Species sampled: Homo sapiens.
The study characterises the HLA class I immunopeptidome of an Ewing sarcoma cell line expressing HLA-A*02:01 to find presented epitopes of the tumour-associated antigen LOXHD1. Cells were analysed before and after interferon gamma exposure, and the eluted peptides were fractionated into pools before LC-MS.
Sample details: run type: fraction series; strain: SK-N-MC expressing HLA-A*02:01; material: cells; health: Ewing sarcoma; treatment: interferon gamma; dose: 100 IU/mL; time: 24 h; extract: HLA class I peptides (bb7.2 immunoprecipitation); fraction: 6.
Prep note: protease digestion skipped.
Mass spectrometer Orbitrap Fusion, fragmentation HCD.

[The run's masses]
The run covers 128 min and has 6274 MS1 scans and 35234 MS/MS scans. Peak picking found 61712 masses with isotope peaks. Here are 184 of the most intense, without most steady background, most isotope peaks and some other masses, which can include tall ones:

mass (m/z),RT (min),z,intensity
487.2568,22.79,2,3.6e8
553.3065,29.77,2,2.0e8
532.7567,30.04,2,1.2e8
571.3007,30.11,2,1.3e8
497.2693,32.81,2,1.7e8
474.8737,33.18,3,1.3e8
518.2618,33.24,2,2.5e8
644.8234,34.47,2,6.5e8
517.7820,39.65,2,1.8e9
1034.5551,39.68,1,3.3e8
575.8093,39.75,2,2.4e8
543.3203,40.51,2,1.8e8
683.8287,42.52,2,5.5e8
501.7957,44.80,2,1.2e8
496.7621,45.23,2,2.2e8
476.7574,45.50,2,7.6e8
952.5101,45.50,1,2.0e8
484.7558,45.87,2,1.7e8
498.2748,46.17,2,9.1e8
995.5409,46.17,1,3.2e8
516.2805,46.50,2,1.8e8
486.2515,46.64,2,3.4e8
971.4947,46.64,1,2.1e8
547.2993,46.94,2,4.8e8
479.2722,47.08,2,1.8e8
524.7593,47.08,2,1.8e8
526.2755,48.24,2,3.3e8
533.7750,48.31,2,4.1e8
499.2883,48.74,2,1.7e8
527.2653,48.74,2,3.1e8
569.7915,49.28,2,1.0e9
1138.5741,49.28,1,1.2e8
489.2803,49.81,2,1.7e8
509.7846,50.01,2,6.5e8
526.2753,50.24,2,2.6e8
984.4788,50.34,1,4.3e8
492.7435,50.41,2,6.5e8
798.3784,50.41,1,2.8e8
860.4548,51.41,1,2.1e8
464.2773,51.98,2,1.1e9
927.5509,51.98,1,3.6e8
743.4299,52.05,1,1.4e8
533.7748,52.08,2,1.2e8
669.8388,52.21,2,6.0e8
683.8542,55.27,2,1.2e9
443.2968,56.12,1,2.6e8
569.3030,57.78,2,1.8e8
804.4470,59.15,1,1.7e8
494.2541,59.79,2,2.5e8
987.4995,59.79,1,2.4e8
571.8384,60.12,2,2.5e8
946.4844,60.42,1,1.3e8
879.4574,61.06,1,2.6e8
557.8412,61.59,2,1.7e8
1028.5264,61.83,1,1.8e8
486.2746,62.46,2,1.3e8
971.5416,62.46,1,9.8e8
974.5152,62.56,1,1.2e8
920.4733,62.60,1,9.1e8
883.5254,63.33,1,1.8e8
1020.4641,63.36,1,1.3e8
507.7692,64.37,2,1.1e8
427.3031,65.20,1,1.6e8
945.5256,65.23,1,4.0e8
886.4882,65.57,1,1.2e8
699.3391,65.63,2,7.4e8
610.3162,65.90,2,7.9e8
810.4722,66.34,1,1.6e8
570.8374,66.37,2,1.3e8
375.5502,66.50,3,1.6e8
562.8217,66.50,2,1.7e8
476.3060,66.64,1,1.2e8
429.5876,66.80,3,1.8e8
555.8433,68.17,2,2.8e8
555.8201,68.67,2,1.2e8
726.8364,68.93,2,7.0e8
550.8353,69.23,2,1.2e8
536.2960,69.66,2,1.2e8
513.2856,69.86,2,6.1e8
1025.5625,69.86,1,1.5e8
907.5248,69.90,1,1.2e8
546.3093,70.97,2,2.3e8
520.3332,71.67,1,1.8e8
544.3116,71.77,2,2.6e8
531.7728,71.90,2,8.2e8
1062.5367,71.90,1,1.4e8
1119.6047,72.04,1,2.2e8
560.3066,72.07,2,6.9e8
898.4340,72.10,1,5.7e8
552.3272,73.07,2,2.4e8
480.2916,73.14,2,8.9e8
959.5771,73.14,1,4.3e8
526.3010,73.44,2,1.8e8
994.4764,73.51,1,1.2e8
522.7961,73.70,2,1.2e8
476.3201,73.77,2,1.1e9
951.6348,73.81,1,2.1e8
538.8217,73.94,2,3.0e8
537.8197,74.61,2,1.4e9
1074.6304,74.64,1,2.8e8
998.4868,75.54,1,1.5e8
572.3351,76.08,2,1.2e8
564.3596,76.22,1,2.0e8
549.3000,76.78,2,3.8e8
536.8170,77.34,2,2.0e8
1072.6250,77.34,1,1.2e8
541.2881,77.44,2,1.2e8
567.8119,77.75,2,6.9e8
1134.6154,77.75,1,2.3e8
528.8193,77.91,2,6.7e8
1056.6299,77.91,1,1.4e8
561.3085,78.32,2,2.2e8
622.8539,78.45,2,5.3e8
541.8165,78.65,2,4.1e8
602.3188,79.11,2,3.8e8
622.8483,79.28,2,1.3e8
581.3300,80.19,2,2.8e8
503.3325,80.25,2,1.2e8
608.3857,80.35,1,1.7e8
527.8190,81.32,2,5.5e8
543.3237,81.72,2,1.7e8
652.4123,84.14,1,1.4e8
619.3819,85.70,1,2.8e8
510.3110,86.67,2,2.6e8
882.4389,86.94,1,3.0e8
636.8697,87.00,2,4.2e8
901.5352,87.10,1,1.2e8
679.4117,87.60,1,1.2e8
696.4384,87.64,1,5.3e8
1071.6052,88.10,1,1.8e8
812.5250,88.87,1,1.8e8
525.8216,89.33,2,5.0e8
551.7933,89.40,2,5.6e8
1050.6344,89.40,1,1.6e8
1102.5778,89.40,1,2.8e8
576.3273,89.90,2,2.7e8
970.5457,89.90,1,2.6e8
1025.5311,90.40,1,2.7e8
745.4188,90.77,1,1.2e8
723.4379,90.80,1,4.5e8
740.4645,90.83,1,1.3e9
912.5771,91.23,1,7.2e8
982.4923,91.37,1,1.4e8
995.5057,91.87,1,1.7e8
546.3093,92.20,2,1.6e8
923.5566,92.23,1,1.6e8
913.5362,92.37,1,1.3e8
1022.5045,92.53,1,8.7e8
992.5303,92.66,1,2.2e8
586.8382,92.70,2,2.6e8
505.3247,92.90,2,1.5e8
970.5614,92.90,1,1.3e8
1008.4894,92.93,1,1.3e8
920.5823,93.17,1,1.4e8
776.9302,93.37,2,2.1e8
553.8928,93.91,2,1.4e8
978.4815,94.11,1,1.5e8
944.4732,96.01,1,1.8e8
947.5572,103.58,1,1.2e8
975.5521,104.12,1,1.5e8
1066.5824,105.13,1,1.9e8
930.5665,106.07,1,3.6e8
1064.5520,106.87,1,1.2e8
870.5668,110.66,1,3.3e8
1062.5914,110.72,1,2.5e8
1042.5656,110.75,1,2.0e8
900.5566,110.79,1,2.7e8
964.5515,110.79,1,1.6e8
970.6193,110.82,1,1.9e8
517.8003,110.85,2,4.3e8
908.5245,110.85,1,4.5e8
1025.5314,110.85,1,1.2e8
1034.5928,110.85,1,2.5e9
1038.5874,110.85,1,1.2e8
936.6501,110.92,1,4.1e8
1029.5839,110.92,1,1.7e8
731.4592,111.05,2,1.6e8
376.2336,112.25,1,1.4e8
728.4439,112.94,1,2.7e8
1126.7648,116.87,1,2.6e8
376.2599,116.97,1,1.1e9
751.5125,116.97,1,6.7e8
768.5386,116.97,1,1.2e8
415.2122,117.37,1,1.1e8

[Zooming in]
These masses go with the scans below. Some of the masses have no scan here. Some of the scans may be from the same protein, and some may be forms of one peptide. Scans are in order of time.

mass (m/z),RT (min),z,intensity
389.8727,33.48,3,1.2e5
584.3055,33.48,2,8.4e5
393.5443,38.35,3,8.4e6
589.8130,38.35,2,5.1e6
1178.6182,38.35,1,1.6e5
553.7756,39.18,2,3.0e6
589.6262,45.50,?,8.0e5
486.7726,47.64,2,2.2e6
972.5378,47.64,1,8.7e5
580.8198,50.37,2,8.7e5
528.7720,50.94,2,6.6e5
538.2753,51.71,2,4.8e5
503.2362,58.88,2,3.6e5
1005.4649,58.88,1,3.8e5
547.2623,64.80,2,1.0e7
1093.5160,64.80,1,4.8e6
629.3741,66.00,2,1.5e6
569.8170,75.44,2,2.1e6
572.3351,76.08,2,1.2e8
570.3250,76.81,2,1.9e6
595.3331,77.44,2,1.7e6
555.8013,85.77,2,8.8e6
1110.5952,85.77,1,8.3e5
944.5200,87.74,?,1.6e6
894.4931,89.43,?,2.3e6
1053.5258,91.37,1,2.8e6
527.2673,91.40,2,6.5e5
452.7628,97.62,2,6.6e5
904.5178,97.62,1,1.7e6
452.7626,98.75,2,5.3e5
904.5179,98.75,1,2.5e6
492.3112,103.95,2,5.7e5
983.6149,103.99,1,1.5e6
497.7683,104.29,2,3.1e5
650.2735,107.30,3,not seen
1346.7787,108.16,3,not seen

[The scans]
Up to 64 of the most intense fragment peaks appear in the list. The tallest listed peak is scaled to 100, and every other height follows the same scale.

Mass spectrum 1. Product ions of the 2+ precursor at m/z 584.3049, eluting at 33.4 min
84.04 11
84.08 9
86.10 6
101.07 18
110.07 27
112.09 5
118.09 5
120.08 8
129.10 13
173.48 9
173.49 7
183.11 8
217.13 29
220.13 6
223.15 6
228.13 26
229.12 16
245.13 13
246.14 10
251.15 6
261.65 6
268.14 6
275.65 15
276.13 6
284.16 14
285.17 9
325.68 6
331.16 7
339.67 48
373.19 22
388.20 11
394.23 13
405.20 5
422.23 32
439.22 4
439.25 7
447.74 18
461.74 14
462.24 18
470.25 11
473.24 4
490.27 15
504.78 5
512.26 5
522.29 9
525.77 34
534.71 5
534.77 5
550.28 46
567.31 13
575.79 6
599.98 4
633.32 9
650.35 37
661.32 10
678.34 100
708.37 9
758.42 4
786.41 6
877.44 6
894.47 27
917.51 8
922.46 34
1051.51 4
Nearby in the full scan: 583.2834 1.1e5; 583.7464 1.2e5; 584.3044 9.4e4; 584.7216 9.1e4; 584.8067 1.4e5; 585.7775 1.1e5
Candidate sequences:
1. RQHQQPFQV	99%
Explained peaks:
Q-NH3 immonium 84.04
Q immonium 101.07
H immonium 110.07
R-NH3 immonium 112.09
y1 118.09
F immonium 120.08
internal PF-CO 217.13
y2-H2O 228.13
y2-NH3 229.12
internal PF 245.13
y2 246.14
b2-NH3 268.14
b4 2+ 275.65
internal FQ 276.13
b2 285.17
b5-NH3 2+ 331.16
b5 2+ 339.67
internal QPF 373.19
b6 2+ 388.20
a3 394.23
b3-NH3 405.20
b3 422.23
b7 2+ 461.74
y4-NH3 473.24
y4 490.27
a4 522.29
b8 2+ 525.77
b4 550.28
p-NH3 2+ 575.79
a5 650.35
b5-NH3 661.32
b5 678.34
a7 894.47
b7 922.46

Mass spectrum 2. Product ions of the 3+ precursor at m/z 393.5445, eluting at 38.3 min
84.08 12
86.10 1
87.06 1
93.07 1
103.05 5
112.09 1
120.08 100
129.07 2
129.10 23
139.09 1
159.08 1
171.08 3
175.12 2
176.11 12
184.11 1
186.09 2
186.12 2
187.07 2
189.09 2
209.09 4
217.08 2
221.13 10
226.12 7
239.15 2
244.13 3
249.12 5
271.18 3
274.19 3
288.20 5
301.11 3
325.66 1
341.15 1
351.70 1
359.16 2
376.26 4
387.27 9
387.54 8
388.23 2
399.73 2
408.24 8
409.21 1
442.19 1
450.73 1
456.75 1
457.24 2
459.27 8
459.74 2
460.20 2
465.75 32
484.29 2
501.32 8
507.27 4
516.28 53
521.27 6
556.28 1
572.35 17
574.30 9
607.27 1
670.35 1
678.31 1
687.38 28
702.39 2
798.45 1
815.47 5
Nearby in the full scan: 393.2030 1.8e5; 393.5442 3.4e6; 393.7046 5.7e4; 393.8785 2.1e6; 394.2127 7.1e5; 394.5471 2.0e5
Candidate sequences:
1. FTDKDANVRL	99%
Explained peaks:
K-NH3 immonium 84.08
L/I immonium 86.10
N immonium 87.06
R-NH3 immonium 112.09
F immonium 120.08
internal DA-CO 159.08
internal AN 186.09
internal DA 187.07
internal TD-CO 189.09
internal TD 217.08
a2 221.13
internal DK 244.13
b2 249.12
y2-NH3 271.18
y2 288.20
internal DAN 301.11
internal DKD 359.16
y3 387.27
p-H2O 3+ 387.54
y7-NH3 2+ 399.73
y7 2+ 408.24
y8-H2O 2+ 456.75
y8-NH3 2+ 457.24
internal TDKD 460.20
y8 2+ 465.75
y4-NH3 484.29
y4 501.32
y9-H2O 2+ 507.27
y9 2+ 516.28
y5 572.35
b5 607.27
y6-NH3 670.35
b6 678.31
y6 687.38
y7-NH3 798.45
y7 815.47

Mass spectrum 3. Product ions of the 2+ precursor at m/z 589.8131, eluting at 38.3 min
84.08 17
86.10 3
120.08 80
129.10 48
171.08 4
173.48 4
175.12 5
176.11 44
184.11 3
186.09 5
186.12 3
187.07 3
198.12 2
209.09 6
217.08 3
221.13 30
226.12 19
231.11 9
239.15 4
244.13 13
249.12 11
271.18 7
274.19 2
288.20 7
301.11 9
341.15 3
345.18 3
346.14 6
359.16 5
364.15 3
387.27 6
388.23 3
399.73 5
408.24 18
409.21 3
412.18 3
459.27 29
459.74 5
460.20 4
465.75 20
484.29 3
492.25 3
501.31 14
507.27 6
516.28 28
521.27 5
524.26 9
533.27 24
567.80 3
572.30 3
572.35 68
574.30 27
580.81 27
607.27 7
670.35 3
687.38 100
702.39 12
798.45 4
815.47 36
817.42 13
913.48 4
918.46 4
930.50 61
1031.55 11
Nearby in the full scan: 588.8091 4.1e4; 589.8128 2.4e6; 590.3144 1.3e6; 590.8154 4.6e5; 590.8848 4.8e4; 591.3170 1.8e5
Same neutral mass as scan 2, at another charge and at about the same time. Recurring here: that scan's y3, y4, y5, y6, y7, y7 2+, y8 2+ and y9 2+.
Candidate sequences:
1. FTDKDANVRL	99%
Explained peaks:
K-NH3 immonium 84.08
L/I immonium 86.10
F immonium 120.08
internal AN 186.09
internal DA 187.07
internal TD 217.08
a2 221.13
b2-H2O 231.11
internal DK 244.13
b2 249.12
y2-NH3 271.18
y2 288.20
internal DAN 301.11
internal TDK 345.18
b3-H2O 346.14
internal DKD 359.16
b3 364.15
y3 387.27
y7-NH3 2+ 399.73
y7 2+ 408.24
internal TDKD 460.20
y8 2+ 465.75
y4-NH3 484.29
b4 492.25
y4 501.31
y9-H2O 2+ 507.27
y9 2+ 516.28
b9 2+ 524.26
y5 572.35
p-H2O 2+ 580.81
b5 607.27
y6-NH3 670.35
y6 687.38
y7-NH3 798.45
y7 815.47
y8-NH3 913.48
y8 930.50
y9 1031.55

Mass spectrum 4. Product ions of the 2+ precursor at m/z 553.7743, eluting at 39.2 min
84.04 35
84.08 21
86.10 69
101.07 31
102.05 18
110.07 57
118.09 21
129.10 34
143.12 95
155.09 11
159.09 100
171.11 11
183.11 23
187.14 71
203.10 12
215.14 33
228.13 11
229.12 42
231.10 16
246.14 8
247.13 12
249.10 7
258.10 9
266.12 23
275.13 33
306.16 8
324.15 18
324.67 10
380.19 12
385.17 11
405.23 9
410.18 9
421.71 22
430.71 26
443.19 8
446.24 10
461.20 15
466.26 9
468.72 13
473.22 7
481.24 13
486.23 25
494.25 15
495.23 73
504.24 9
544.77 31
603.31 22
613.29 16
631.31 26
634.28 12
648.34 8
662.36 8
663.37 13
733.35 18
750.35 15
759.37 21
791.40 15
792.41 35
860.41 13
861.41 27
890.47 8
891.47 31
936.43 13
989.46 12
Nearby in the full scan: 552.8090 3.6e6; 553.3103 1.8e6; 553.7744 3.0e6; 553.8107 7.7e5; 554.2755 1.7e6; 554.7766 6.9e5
Candidate sequences:
1. GLWHHQTEV	99%
Explained peaks:
E-H2O immonium 84.04
L/I immonium 86.10
Q immonium 101.07
E immonium 102.05
H immonium 110.07
y1 118.09
a2 143.12
W immonium 159.09
b2 171.11
internal TE-CO 203.10
y2-H2O 229.12
internal TE 231.10
y2 247.13
internal HQ 266.12
internal HH 275.13
internal WH 324.15
b6 2+ 380.19
b7-H2O 2+ 421.71
b7 2+ 430.71
internal WHH 461.20
a4 466.26
y7 2+ 468.72
b8-H2O 2+ 486.23
b4 494.25
b8 2+ 495.23
p-H2O 2+ 544.77
a5 603.31
y5 613.29
b5 631.31
y6 750.35
b6 759.37
b7 860.41
y7 936.43
b8 989.46
Likely also present: TLVEKEMRV, 2+, precursor 552.81. Ions: b2 215.14, y3 405.23, y5 662.36, y6 791.40, y7 890.47

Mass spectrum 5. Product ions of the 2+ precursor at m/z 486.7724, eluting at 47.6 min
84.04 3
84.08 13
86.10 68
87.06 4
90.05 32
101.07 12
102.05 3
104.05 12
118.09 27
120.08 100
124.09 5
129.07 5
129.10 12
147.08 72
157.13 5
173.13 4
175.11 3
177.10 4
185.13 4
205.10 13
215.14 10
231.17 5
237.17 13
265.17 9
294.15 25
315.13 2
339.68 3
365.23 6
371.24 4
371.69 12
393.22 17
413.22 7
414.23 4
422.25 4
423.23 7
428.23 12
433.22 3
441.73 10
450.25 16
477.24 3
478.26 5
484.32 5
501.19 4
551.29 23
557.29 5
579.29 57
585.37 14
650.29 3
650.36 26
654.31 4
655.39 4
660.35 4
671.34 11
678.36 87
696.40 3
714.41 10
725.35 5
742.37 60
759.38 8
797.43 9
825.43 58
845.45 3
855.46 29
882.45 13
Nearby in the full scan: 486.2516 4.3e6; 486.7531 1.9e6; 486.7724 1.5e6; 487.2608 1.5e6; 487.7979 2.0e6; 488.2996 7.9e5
Candidate sequences:
1. KLDAENAIV	98%
Explained peaks:
E-H2O immonium 84.04
K-NH3 immonium 84.08
L/I immonium 86.10
N immonium 87.06
E immonium 102.05
y1 118.09
y2 231.17
internal AEN 315.13
b7 2+ 371.69
b8 2+ 428.23
p-NH3 2+ 478.26
b5 557.29
b6-NH3 654.31
b6 671.34
b7-NH3 725.35
b7 742.37
b8 855.46

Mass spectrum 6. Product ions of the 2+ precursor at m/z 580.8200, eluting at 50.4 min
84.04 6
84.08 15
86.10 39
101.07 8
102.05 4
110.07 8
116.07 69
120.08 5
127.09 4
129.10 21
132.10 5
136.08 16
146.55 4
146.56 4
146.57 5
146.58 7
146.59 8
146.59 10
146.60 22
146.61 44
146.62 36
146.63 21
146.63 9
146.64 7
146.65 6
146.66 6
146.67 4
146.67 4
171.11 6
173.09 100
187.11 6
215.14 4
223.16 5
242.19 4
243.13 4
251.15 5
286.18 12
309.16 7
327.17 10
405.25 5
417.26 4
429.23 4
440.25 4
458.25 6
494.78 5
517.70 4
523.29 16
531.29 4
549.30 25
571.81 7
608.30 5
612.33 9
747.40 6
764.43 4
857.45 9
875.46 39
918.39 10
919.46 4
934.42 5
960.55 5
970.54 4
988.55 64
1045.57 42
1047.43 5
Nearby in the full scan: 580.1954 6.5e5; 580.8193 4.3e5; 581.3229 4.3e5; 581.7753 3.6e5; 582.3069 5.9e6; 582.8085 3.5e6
Candidate sequences:
1. KLYGSPTQIGP	99%
Explained peaks:
Q-NH3 immonium 84.04
K-NH3 immonium 84.08
L/I immonium 86.10
Q immonium 101.07
y1 116.07
Y immonium 136.08
internal IG 171.11
y2 173.09
b2 242.19
y3 286.18
internal PTQ-H2O 309.16
internal PTQ 327.17
b3 405.25
b8-H2O 2+ 429.23
internal PTQI 440.25
b9 2+ 494.78
b10 2+ 523.29
b5-H2O 531.29
b5 549.30
p-H2O 2+ 571.81
y6 612.33
b7 747.40
b8-H2O 857.45
b8 875.46
y9 919.46
a9 960.55
b9-H2O 970.54
b9 988.55
b10 1045.57

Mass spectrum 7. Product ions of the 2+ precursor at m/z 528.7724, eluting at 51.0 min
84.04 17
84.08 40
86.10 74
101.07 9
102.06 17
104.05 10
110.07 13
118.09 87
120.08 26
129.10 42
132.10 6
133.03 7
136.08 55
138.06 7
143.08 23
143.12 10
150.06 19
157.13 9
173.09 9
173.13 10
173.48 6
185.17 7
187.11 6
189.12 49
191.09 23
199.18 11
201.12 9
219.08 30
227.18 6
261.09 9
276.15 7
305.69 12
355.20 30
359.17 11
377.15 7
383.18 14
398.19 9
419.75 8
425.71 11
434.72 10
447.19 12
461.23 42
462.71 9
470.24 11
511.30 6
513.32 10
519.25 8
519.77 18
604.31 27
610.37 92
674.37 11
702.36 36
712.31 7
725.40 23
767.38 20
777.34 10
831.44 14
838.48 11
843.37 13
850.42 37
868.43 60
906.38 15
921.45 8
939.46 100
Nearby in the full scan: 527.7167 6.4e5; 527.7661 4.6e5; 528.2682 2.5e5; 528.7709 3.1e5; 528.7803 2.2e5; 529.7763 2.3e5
Candidate sequences:
1. KVFNDYTAV	99%
Explained peaks:
K-NH3 immonium 84.08
y1 118.09
F immonium 120.08
Y immonium 136.08
internal TA 173.09
y2 189.12
internal FND 377.15
b7-H2O 2+ 425.71
b7 2+ 434.72
b8-H2O 2+ 461.23
b8 2+ 470.24
p-H2O 2+ 519.77
b5 604.31
b6 767.38
b7-H2O 850.42
b7 868.43
b8-H2O 921.45
b8 939.46
Likely also present: SMIDPPRAAV, 2+, precursor 528.78. Ions: b2 219.08, b4 447.19, y5 513.32, y6 610.37, y7 725.40, y8 838.48

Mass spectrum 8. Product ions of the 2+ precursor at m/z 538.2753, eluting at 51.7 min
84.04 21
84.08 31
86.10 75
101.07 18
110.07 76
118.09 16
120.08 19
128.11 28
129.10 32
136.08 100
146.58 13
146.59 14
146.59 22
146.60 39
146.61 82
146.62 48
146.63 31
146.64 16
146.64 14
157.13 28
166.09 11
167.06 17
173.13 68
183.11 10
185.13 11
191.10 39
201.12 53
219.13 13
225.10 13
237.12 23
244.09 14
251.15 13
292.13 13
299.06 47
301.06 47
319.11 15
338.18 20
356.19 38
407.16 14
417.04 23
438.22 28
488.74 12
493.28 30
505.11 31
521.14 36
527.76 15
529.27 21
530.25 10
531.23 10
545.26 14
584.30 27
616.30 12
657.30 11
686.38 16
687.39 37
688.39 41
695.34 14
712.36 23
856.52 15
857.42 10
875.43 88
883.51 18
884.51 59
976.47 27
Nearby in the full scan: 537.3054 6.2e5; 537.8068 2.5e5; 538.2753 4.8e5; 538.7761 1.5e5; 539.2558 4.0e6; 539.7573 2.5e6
Candidate sequences:
1. VTYQDIHSI	99%
Explained peaks:
Q-NH3 immonium 84.04
L/I immonium 86.10
Q immonium 101.07
H immonium 110.07
Y immonium 136.08
a2 173.13
b2-H2O 183.11
b2 201.12
y2 219.13
y3-H2O 338.18
y3 356.19
internal YQD 407.16
y7 2+ 438.22
y8 2+ 488.74
p-H2O 2+ 529.27
y5 584.30
y6-NH3 695.34
y6 712.36
b7 857.42
y7 875.43
y8 976.47

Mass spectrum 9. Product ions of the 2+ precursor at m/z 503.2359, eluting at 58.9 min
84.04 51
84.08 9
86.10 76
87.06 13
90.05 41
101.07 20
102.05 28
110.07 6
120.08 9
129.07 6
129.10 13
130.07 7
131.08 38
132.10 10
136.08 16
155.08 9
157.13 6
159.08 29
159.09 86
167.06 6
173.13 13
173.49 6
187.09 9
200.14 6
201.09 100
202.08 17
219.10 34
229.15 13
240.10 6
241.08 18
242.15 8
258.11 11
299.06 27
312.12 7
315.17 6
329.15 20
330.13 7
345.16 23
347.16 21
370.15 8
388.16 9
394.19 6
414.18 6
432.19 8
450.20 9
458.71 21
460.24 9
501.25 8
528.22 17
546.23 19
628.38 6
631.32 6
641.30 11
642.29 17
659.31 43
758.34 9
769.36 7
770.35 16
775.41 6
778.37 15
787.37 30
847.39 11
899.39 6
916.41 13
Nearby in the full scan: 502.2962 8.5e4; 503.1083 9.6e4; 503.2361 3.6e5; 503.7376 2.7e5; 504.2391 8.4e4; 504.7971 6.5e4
Candidate sequences:
1. SAWSNIQEA	99%
Explained peaks:
E-H2O immonium 84.04
L/I immonium 86.10
N immonium 87.06
y1 90.05
Q immonium 101.07
E immonium 102.05
a2 131.08
b2 159.08
W immonium 159.09
y2-H2O 201.09
internal SN 202.08
y2 219.10
internal QE-H2O 240.10
internal IQ 242.15
internal QE 258.11
internal SNI 315.17
y3-H2O 329.15
y3-NH3 330.13
b3 345.16
y3 347.16
internal WSN-H2O 370.15
internal WSN 388.16
b4-H2O 414.18
b4 432.19
y4 460.24
internal WSNI 501.25
b5-H2O 528.22
b5 546.23
a6 631.32
b6-H2O 641.30
b6-NH3 642.29
b6 659.31
b7-H2O 769.36
b7-NH3 770.35
b7 787.37
y7 847.39
b8-NH3 899.39
b8 916.41

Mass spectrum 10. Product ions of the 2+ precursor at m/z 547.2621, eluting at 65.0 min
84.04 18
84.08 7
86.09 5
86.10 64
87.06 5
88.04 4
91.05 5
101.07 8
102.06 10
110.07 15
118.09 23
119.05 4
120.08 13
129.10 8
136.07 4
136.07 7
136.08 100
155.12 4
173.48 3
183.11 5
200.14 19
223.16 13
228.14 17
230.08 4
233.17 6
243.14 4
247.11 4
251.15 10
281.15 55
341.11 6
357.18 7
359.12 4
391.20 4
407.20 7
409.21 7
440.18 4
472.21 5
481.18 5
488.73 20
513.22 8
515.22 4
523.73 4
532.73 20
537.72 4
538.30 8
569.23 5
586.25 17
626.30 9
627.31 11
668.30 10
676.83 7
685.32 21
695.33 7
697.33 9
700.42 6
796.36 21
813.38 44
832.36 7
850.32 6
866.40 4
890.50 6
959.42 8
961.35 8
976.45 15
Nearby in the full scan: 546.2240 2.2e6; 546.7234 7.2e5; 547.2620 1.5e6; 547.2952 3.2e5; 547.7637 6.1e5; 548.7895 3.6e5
Candidate sequences:
1. NLEDNVQYV	99%
Explained peaks:
E-H2O immonium 84.04
L/I immonium 86.10
a1 87.06
D immonium 88.04
Q immonium 101.07
E immonium 102.06
y1 118.09
Y immonium 136.08
a2 200.14
b2 228.14
internal DN 230.08
internal LE 243.14
y2 281.15
internal EDN-H2O 341.11
b3 357.18
internal EDN 359.12
y3-H2O 391.20
y3 409.21
b4 472.21
b5-NH3 569.23
b5 586.25
b6-NH3 668.30
b6 685.32
b7-NH3 796.36
b7 813.38
y7 866.40
b8-NH3 959.42
b8 976.45

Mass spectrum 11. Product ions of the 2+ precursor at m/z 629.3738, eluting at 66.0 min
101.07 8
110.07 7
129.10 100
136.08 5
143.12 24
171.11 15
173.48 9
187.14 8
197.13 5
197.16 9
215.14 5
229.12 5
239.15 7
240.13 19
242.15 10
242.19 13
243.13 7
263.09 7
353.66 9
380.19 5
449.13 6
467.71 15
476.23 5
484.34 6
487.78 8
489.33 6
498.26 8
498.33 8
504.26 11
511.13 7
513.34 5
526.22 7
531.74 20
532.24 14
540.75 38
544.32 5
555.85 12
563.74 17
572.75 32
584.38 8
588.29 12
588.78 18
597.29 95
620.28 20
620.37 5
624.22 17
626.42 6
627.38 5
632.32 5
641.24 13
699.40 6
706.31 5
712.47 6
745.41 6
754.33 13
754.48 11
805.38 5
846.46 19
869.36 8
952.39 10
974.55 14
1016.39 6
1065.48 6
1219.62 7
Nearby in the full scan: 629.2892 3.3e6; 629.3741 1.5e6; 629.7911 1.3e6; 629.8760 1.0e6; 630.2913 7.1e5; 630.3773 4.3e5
Candidate sequences:
1. GLLKTLQKLDE	99%
Explained peaks:
Q immonium 101.07
a2 143.12
b2 171.11
y2 263.09
y8 2+ 487.78
b9-H2O 2+ 489.33
b9 2+ 498.33
y4 504.26
b5 513.34
y9 2+ 544.32
b10 2+ 555.85
p-H2O 2+ 620.37
b6 626.42
y5 632.32
y6 745.41
b7 754.48
y7 846.46
y8 974.55

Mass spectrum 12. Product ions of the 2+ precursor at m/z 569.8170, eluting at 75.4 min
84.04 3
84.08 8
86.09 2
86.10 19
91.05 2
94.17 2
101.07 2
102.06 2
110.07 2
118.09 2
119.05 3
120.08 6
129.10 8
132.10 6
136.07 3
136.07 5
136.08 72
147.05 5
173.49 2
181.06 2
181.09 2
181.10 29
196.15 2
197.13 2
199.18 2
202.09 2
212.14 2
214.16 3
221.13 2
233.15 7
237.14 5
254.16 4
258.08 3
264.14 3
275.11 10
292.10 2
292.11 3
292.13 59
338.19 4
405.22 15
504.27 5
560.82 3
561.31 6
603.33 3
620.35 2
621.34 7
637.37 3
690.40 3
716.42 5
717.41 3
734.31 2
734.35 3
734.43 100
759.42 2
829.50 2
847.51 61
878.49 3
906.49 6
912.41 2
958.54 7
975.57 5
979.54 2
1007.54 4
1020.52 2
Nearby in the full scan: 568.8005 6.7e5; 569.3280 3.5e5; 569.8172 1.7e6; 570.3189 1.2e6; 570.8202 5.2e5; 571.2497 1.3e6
Candidate sequences:
1. YQIPRTFTL	99%
Explained peaks:
Q-NH3 immonium 84.04
L/I immonium 86.10
Q immonium 101.07
F immonium 120.08
y1 132.10
Y immonium 136.08
y2 233.15
internal PR 254.16
a2 264.14
b2-NH3 275.11
b2 292.13
b3 405.22
b8 2+ 504.27
p-H2O 2+ 560.82
p-NH3 2+ 561.31
internal PRTFT 603.33
y5-NH3 620.35
y5 637.37
y6-H2O 716.42
y6 734.43
b6 759.42
y7-H2O 829.50
y7 847.51
a7 878.49
b7 906.49
y8-NH3 958.54
y8 975.57
a8 979.54
b8 1007.54

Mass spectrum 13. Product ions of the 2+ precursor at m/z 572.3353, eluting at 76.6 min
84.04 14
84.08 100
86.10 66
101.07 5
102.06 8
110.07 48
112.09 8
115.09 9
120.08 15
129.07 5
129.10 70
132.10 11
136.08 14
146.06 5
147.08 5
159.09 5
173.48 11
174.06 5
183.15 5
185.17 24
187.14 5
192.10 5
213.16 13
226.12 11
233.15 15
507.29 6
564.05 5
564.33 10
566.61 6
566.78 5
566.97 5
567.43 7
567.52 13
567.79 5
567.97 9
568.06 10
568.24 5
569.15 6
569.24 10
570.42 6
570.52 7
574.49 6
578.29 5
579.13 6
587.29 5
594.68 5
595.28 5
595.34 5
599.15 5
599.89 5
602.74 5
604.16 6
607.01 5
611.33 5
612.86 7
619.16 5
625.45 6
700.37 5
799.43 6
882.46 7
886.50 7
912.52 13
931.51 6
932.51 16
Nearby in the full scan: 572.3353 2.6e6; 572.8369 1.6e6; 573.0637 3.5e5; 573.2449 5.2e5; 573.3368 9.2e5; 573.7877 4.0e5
Candidate sequences: none found

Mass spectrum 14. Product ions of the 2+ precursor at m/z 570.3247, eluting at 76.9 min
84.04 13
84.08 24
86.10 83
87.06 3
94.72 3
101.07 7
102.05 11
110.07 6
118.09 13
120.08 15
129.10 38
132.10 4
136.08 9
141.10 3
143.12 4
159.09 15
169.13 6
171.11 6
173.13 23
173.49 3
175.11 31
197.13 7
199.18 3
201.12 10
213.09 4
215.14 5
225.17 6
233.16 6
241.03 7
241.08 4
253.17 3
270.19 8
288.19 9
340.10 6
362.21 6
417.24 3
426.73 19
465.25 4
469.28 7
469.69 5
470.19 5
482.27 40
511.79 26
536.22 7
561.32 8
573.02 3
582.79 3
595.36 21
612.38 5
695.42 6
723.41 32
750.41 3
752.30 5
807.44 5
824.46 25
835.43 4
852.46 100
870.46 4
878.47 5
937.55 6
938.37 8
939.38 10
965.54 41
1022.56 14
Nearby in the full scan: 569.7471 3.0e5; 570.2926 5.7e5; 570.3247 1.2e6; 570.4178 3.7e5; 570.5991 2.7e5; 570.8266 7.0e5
Candidate sequences:
1. RLPDLQEIGV	99%
Explained peaks:
E-H2O immonium 84.04
L/I immonium 86.10
Q immonium 101.07
E immonium 102.05
y1 118.09
internal IG-CO 143.12
internal IG 171.11
y2 175.11
internal PD 213.09
b2-NH3 253.17
b2 270.19
y3 288.19
b6 2+ 362.21
y4 417.24
b7 2+ 426.73
b4-NH3 465.25
b4 482.27
b9 2+ 511.79
p-H2O 2+ 561.32
b5 595.36
a6 695.42
b6 723.41
a7 824.46
b7-NH3 835.43
b7 852.46
y8 870.46
a8 937.55
b8 965.54
b9 1022.56

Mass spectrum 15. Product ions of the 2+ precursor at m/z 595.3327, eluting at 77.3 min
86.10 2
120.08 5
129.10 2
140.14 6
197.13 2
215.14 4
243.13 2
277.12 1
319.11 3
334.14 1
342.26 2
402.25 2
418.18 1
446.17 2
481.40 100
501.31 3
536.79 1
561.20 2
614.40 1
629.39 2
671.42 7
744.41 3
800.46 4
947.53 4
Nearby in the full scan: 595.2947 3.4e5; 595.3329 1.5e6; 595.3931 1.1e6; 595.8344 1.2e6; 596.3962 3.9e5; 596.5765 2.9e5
Candidate sequences:
1. ELFEGIVRQV	99%
Explained peaks:
L/I immonium 86.10
F immonium 120.08
a2 215.14
b2 243.13
internal FEG 334.14
y3 402.25
y4 501.31
b9 2+ 536.79
y5 614.40
y6 671.42
y7 800.46
y8 947.53

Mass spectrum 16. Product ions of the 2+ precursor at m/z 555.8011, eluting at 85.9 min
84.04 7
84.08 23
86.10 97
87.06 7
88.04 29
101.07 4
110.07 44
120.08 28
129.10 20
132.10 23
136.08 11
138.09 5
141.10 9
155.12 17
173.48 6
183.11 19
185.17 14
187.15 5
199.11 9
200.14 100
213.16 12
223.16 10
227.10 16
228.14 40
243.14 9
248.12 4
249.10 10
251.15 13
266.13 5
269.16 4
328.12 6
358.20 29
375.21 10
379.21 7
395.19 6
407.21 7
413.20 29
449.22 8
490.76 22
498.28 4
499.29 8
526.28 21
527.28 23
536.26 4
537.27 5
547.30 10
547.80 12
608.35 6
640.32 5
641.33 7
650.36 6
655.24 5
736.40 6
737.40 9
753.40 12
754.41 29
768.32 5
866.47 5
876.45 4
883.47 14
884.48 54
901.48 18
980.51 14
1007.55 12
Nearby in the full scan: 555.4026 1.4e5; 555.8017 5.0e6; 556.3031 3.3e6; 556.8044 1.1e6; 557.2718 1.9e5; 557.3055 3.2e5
Candidate sequences:
1. NLFQHLPEL	99%
Explained peaks:
E-H2O immonium 84.04
L/I immonium 86.10
a1 87.06
Q immonium 101.07
H immonium 110.07
F immonium 120.08
y1 132.10
internal PE-CO 199.11
a2 200.14
internal HL-CO 223.16
internal PE 227.10
b2 228.14
y2-H2O 243.14
internal HL 251.15
internal QH 266.13
y3 358.20
b3 375.21
internal QHL 379.21
internal FQH 413.20
internal LFQH 526.28
y5 608.35
b5 640.32
y6 736.40
b6 753.40
y7 883.47

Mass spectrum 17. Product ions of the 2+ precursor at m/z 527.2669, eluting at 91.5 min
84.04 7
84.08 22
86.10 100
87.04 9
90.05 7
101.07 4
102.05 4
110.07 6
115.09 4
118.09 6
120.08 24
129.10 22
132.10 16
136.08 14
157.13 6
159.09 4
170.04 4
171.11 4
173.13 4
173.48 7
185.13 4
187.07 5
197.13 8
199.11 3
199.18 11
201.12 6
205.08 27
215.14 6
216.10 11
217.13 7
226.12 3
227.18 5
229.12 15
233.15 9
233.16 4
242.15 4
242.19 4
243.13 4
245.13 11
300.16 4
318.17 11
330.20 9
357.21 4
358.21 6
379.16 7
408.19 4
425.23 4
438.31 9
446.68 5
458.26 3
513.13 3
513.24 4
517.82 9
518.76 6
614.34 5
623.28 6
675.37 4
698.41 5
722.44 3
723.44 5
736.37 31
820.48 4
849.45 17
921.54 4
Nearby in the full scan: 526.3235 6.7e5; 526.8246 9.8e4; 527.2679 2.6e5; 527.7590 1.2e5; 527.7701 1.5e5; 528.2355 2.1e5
Candidate sequences:
1. SQYPFIIDA	99%
Explained peaks:
Q-NH3 immonium 84.04
L/I immonium 86.10
y1 90.05
Q immonium 101.07
F immonium 120.08
Y immonium 136.08
y2-H2O 187.07
internal II-CO 199.18
internal ID-CO 201.12
y2 205.08
b2 216.10
internal PF-CO 217.13
internal II 227.18
internal ID 229.12
internal PF 245.13
y3-H2O 300.16
y3 318.17
internal PFI 358.21
b3 379.16
internal YPF 408.19
p-NH3 2+ 518.76
b5 623.28
y6 675.37
b6 736.37
b7 849.45

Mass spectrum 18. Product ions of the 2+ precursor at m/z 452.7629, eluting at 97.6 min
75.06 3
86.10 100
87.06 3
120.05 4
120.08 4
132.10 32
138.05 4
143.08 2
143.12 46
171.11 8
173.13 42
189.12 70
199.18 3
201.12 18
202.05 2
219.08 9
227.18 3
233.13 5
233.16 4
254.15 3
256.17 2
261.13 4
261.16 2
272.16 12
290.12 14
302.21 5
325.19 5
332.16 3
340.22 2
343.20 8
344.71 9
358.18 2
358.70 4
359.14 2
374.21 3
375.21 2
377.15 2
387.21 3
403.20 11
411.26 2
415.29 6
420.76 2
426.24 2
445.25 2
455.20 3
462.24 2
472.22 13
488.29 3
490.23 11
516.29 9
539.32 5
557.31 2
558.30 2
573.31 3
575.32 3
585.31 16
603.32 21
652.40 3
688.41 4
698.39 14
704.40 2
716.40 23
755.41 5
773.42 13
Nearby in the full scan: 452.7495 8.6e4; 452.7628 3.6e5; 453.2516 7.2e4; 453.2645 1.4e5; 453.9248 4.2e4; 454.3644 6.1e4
Candidate sequences:
1. SLAAM[Oxidation]LIGI	99%
Explained peaks:
L/I immonium 86.10
y1 132.10
internal AA 143.08
y2-H2O 171.11
a2 173.13
y2 189.12
internal LI-CO 199.18
b2 201.12
internal AM[Oxidation] 219.08
internal LI 227.18
internal M[Oxidation]L-CO 233.13
b3-H2O 254.15
internal LAA 256.17
internal M[Oxidation]L 261.13
b3 272.16
internal AAM[Oxidation] 290.12
y3 302.21
b4-H2O 325.19
internal AM[Oxidation]L 332.16
b4 343.20
internal M[Oxidation]LI 374.21
internal LAAM[Oxidation] 403.20
y4 415.29
p-CH4SO 2+ 420.76
b5-CH4SO 426.24
internal AM[Oxidation]LI 445.25
a5 462.24
b5-H2O 472.22
b5 490.23
b6-CH4SO 539.32
a6 575.32
b6-H2O 585.31
b6 603.32
b7-CH4SO 652.40
a7 688.41
b7-H2O 698.39
y7 704.40
b7 716.40
b8-H2O 755.41
b8 773.42

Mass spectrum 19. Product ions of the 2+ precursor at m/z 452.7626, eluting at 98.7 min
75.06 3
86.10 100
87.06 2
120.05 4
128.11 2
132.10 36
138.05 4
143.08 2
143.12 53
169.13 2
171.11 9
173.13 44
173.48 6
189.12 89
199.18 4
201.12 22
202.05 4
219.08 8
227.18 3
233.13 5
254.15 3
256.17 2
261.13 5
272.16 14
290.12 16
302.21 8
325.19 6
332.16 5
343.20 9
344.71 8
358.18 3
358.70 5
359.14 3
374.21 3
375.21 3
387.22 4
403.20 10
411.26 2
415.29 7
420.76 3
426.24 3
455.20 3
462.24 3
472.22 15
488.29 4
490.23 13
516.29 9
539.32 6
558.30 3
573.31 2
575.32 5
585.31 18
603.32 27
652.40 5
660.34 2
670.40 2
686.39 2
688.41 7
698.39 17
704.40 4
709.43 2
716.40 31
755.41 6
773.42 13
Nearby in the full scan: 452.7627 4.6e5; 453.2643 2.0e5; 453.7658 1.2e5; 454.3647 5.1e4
Same precursor as scan 18. Shared peaks include that scan's b6, b7, b8, y1, y2, y3, y4 and y7.
Candidate sequences:
1. SLAAM[Oxidation]LIGI	99%
Explained peaks:
L/I immonium 86.10
y1 132.10
internal AA 143.08
y2-H2O 171.11
a2 173.13
y2 189.12
internal LI-CO 199.18
b2 201.12
internal AM[Oxidation] 219.08
internal LI 227.18
internal M[Oxidation]L-CO 233.13
b3-H2O 254.15
internal LAA 256.17
internal M[Oxidation]L 261.13
b3 272.16
internal AAM[Oxidation] 290.12
y3 302.21
b4-H2O 325.19
internal AM[Oxidation]L 332.16
b4 343.20
internal M[Oxidation]LI 374.21
internal LAAM[Oxidation] 403.20
y4 415.29
p-CH4SO 2+ 420.76
b5-CH4SO 426.24
a5 462.24
b5-H2O 472.22
b5 490.23
b6-CH4SO 539.32
a6 575.32
b6-H2O 585.31
b6 603.32
b7-CH4SO 652.40
a7 688.41
b7-H2O 698.39
y7 704.40
b8-CH4SO 709.43
b7 716.40
b8-H2O 755.41
b8 773.42

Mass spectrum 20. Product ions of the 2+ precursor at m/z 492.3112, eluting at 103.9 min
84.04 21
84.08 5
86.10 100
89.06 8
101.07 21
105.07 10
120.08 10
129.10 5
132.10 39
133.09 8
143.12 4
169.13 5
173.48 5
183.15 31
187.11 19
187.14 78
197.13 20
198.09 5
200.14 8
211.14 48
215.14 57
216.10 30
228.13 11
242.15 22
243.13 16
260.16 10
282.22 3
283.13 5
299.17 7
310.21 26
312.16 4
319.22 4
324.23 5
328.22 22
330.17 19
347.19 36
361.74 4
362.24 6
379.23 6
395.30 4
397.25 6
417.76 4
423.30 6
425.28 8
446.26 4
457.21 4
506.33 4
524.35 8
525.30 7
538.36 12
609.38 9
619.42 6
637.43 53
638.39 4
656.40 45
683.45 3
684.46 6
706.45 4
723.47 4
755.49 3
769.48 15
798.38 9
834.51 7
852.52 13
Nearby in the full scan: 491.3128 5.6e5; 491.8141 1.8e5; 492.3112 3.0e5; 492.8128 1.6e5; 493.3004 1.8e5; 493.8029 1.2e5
Candidate sequences:
1. TLLPLVSQI	99%
Explained peaks:
Q-NH3 immonium 84.04
L/I immonium 86.10
Q immonium 101.07
y1 132.10
internal LP-CO 183.15
internal VS 187.11
a2 187.14
b2-H2O 197.13
internal SQ-H2O 198.09
internal LP 211.14
b2 215.14
internal SQ 216.10
y2-H2O 242.15
y2-NH3 243.13
y2 260.16
b3-H2O 310.21
internal LLP 324.23
b3 328.22
y3-NH3 330.17
y3 347.19
internal PLVS 397.25
internal LPLV 423.30
b4 425.28
y4 446.26
internal PLVSQ 525.30
b5 538.36
b6-H2O 619.42
b6 637.43
y6-H2O 638.39
y6 656.40
b7-H2O 706.45
y7 769.48
b8-H2O 834.51
b8 852.52

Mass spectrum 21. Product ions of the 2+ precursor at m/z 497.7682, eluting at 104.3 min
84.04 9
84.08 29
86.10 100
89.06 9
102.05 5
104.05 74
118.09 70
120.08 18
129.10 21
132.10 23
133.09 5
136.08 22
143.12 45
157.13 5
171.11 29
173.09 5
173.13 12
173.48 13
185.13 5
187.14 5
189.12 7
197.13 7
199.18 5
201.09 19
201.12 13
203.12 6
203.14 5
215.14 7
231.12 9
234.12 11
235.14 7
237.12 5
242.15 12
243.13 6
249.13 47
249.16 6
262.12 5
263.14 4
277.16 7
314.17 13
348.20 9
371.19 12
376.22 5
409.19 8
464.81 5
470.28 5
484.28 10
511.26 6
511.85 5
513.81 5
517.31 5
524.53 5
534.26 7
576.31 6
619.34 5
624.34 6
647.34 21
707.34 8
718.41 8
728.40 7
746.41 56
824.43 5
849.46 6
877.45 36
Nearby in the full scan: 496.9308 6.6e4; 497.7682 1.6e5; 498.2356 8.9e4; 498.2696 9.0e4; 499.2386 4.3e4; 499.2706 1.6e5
Candidate sequences:
1. GLAELYVMV	90%
2. LAGEIYVMV	5%
The fragments do not clearly separate these candidates.
Explained peaks (top candidate):
E-H2O immonium 84.04
L/I immonium 86.10
E immonium 102.05
M immonium 104.05
y1 118.09
Y immonium 136.08
a2 143.12
internal LA-CO 157.13
b2 171.11
internal AE-CO 173.09
internal LA 185.13
internal AE 201.09
internal EL-CO 215.14
y2-H2O 231.12
internal YV-CO 235.14
b3 242.15
internal EL 243.13
y2 249.13
internal LY-CO 249.16
internal YV 263.14
internal LY 277.16
internal LAE 314.17
y3 348.20
b4 371.19
internal LYV 376.22
b5 484.28
y4 511.26
a6 619.34
y5 624.34
b6 647.34
a7 718.41
b7-H2O 728.40
b7 746.41
y7 824.43
a8 849.46
b8 877.45

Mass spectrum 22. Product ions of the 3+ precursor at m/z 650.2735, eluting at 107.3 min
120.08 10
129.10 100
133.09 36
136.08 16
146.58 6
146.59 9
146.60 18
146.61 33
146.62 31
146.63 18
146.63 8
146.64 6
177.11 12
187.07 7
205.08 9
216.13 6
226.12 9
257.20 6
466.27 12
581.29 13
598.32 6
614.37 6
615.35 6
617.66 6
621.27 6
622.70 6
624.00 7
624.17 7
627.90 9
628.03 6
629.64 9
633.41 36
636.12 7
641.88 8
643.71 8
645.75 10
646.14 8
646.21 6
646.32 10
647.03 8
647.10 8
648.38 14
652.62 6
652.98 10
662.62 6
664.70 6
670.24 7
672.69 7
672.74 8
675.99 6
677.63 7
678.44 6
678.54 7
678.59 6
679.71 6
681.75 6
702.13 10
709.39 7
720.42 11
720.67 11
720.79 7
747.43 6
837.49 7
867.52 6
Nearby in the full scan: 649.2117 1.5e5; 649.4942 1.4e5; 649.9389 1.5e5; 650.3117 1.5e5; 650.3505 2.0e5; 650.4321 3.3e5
Candidate sequences: not identified

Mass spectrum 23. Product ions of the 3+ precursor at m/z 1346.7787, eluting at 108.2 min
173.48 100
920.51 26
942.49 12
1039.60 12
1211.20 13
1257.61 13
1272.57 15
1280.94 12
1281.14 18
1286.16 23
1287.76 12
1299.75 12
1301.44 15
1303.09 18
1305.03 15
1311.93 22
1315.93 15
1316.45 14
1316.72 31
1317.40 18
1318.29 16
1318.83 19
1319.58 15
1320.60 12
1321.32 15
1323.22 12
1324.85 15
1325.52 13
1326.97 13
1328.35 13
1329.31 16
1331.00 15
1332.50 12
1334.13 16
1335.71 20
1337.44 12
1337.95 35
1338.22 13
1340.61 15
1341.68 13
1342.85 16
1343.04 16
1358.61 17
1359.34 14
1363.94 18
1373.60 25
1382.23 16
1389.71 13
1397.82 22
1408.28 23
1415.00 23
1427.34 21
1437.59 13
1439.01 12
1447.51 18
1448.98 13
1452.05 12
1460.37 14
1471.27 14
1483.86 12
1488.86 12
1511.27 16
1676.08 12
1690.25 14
Candidate sequences: no confident match

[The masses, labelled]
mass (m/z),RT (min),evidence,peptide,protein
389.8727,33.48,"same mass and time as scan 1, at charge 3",RQHQQPFQV,ASXL2
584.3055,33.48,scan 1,RQHQQPFQV,ASXL2
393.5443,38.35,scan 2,FTDKDANVRL,TEX10
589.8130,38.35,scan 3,FTDKDANVRL,TEX10
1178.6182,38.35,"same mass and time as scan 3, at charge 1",FTDKDANVRL,TEX10
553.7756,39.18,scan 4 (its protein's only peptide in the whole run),GLWHHQTEV,NRCAM (rests on one peptide)
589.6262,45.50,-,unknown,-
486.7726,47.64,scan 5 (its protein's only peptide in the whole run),KLDAENAIV,TIAL1 (rests on one peptide)
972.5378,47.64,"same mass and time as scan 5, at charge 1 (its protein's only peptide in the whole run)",KLDAENAIV,TIAL1 (rests on one peptide)
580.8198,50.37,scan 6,KLYGSPTQIGP,ASXL2
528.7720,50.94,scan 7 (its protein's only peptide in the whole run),KVFNDYTAV,ECE1 (rests on one peptide)
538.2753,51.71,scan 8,VTYQDIHSI,E2F6
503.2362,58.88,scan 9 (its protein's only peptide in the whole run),SAWSNIQEA,FAN1 (rests on one peptide)
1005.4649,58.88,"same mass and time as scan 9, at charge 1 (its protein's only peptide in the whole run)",SAWSNIQEA,FAN1 (rests on one peptide)
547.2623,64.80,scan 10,NLEDNVQYV,E2F6
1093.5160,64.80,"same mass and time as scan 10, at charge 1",NLEDNVQYV,E2F6
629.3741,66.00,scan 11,GLLKTLQKLDE,CLIC4
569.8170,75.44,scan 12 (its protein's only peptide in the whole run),YQIPRTFTL,GAB2 (rests on one peptide)
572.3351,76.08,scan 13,unknown,-
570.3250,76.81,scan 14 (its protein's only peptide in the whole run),RLPDLQEIGV,PCDH8 (rests on one peptide)
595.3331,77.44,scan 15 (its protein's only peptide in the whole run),ELFEGIVRQV,GEM (rests on one peptide)
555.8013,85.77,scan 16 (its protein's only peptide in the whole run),NLFQHLPEL,NBEAL1 (rests on one peptide)
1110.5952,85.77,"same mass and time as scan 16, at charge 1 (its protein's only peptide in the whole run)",NLFQHLPEL,NBEAL1 (rests on one peptide)
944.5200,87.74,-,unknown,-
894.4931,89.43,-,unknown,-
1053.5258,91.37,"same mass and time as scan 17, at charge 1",SQYPFIIDA,TEX10
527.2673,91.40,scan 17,SQYPFIIDA,TEX10
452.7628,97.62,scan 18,SLAAM[Oxidation]LIGI,TEX10
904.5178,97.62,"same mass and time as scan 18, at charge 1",SLAAM[Oxidation]LIGI,TEX10
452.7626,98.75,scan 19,SLAAM[Oxidation]LIGI,TEX10
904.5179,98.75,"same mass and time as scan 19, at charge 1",SLAAM[Oxidation]LIGI,TEX10
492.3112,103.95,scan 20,TLLPLVSQI,CTNNAL1
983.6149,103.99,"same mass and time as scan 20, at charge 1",TLLPLVSQI,CTNNAL1
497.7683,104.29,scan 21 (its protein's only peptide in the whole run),GLAELYVMV,VMA12 (rests on one peptide)
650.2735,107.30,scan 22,unknown,-
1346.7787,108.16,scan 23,unknown,-

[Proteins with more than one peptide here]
- Scans 1 and 6: 2 peptides of Putative Polycomb group protein ASXL2 (ASXL2, Q76L83). These scans cover residues 591-599 and 1315-1325 of its 1435 residues.
- Scans 2, 3, 17, 18 and 19: 3 peptides of Testis-expressed protein 10 (TEX10, Q9NXF1). These scans cover residues 86-94, 107-116 and 648-656 of its 929 residues.
- Scans 8 and 10: 2 peptides of Transcription factor E2F6 (E2F6, O75461). These scans cover residues 43-51 and 183-191 of its 281 residues.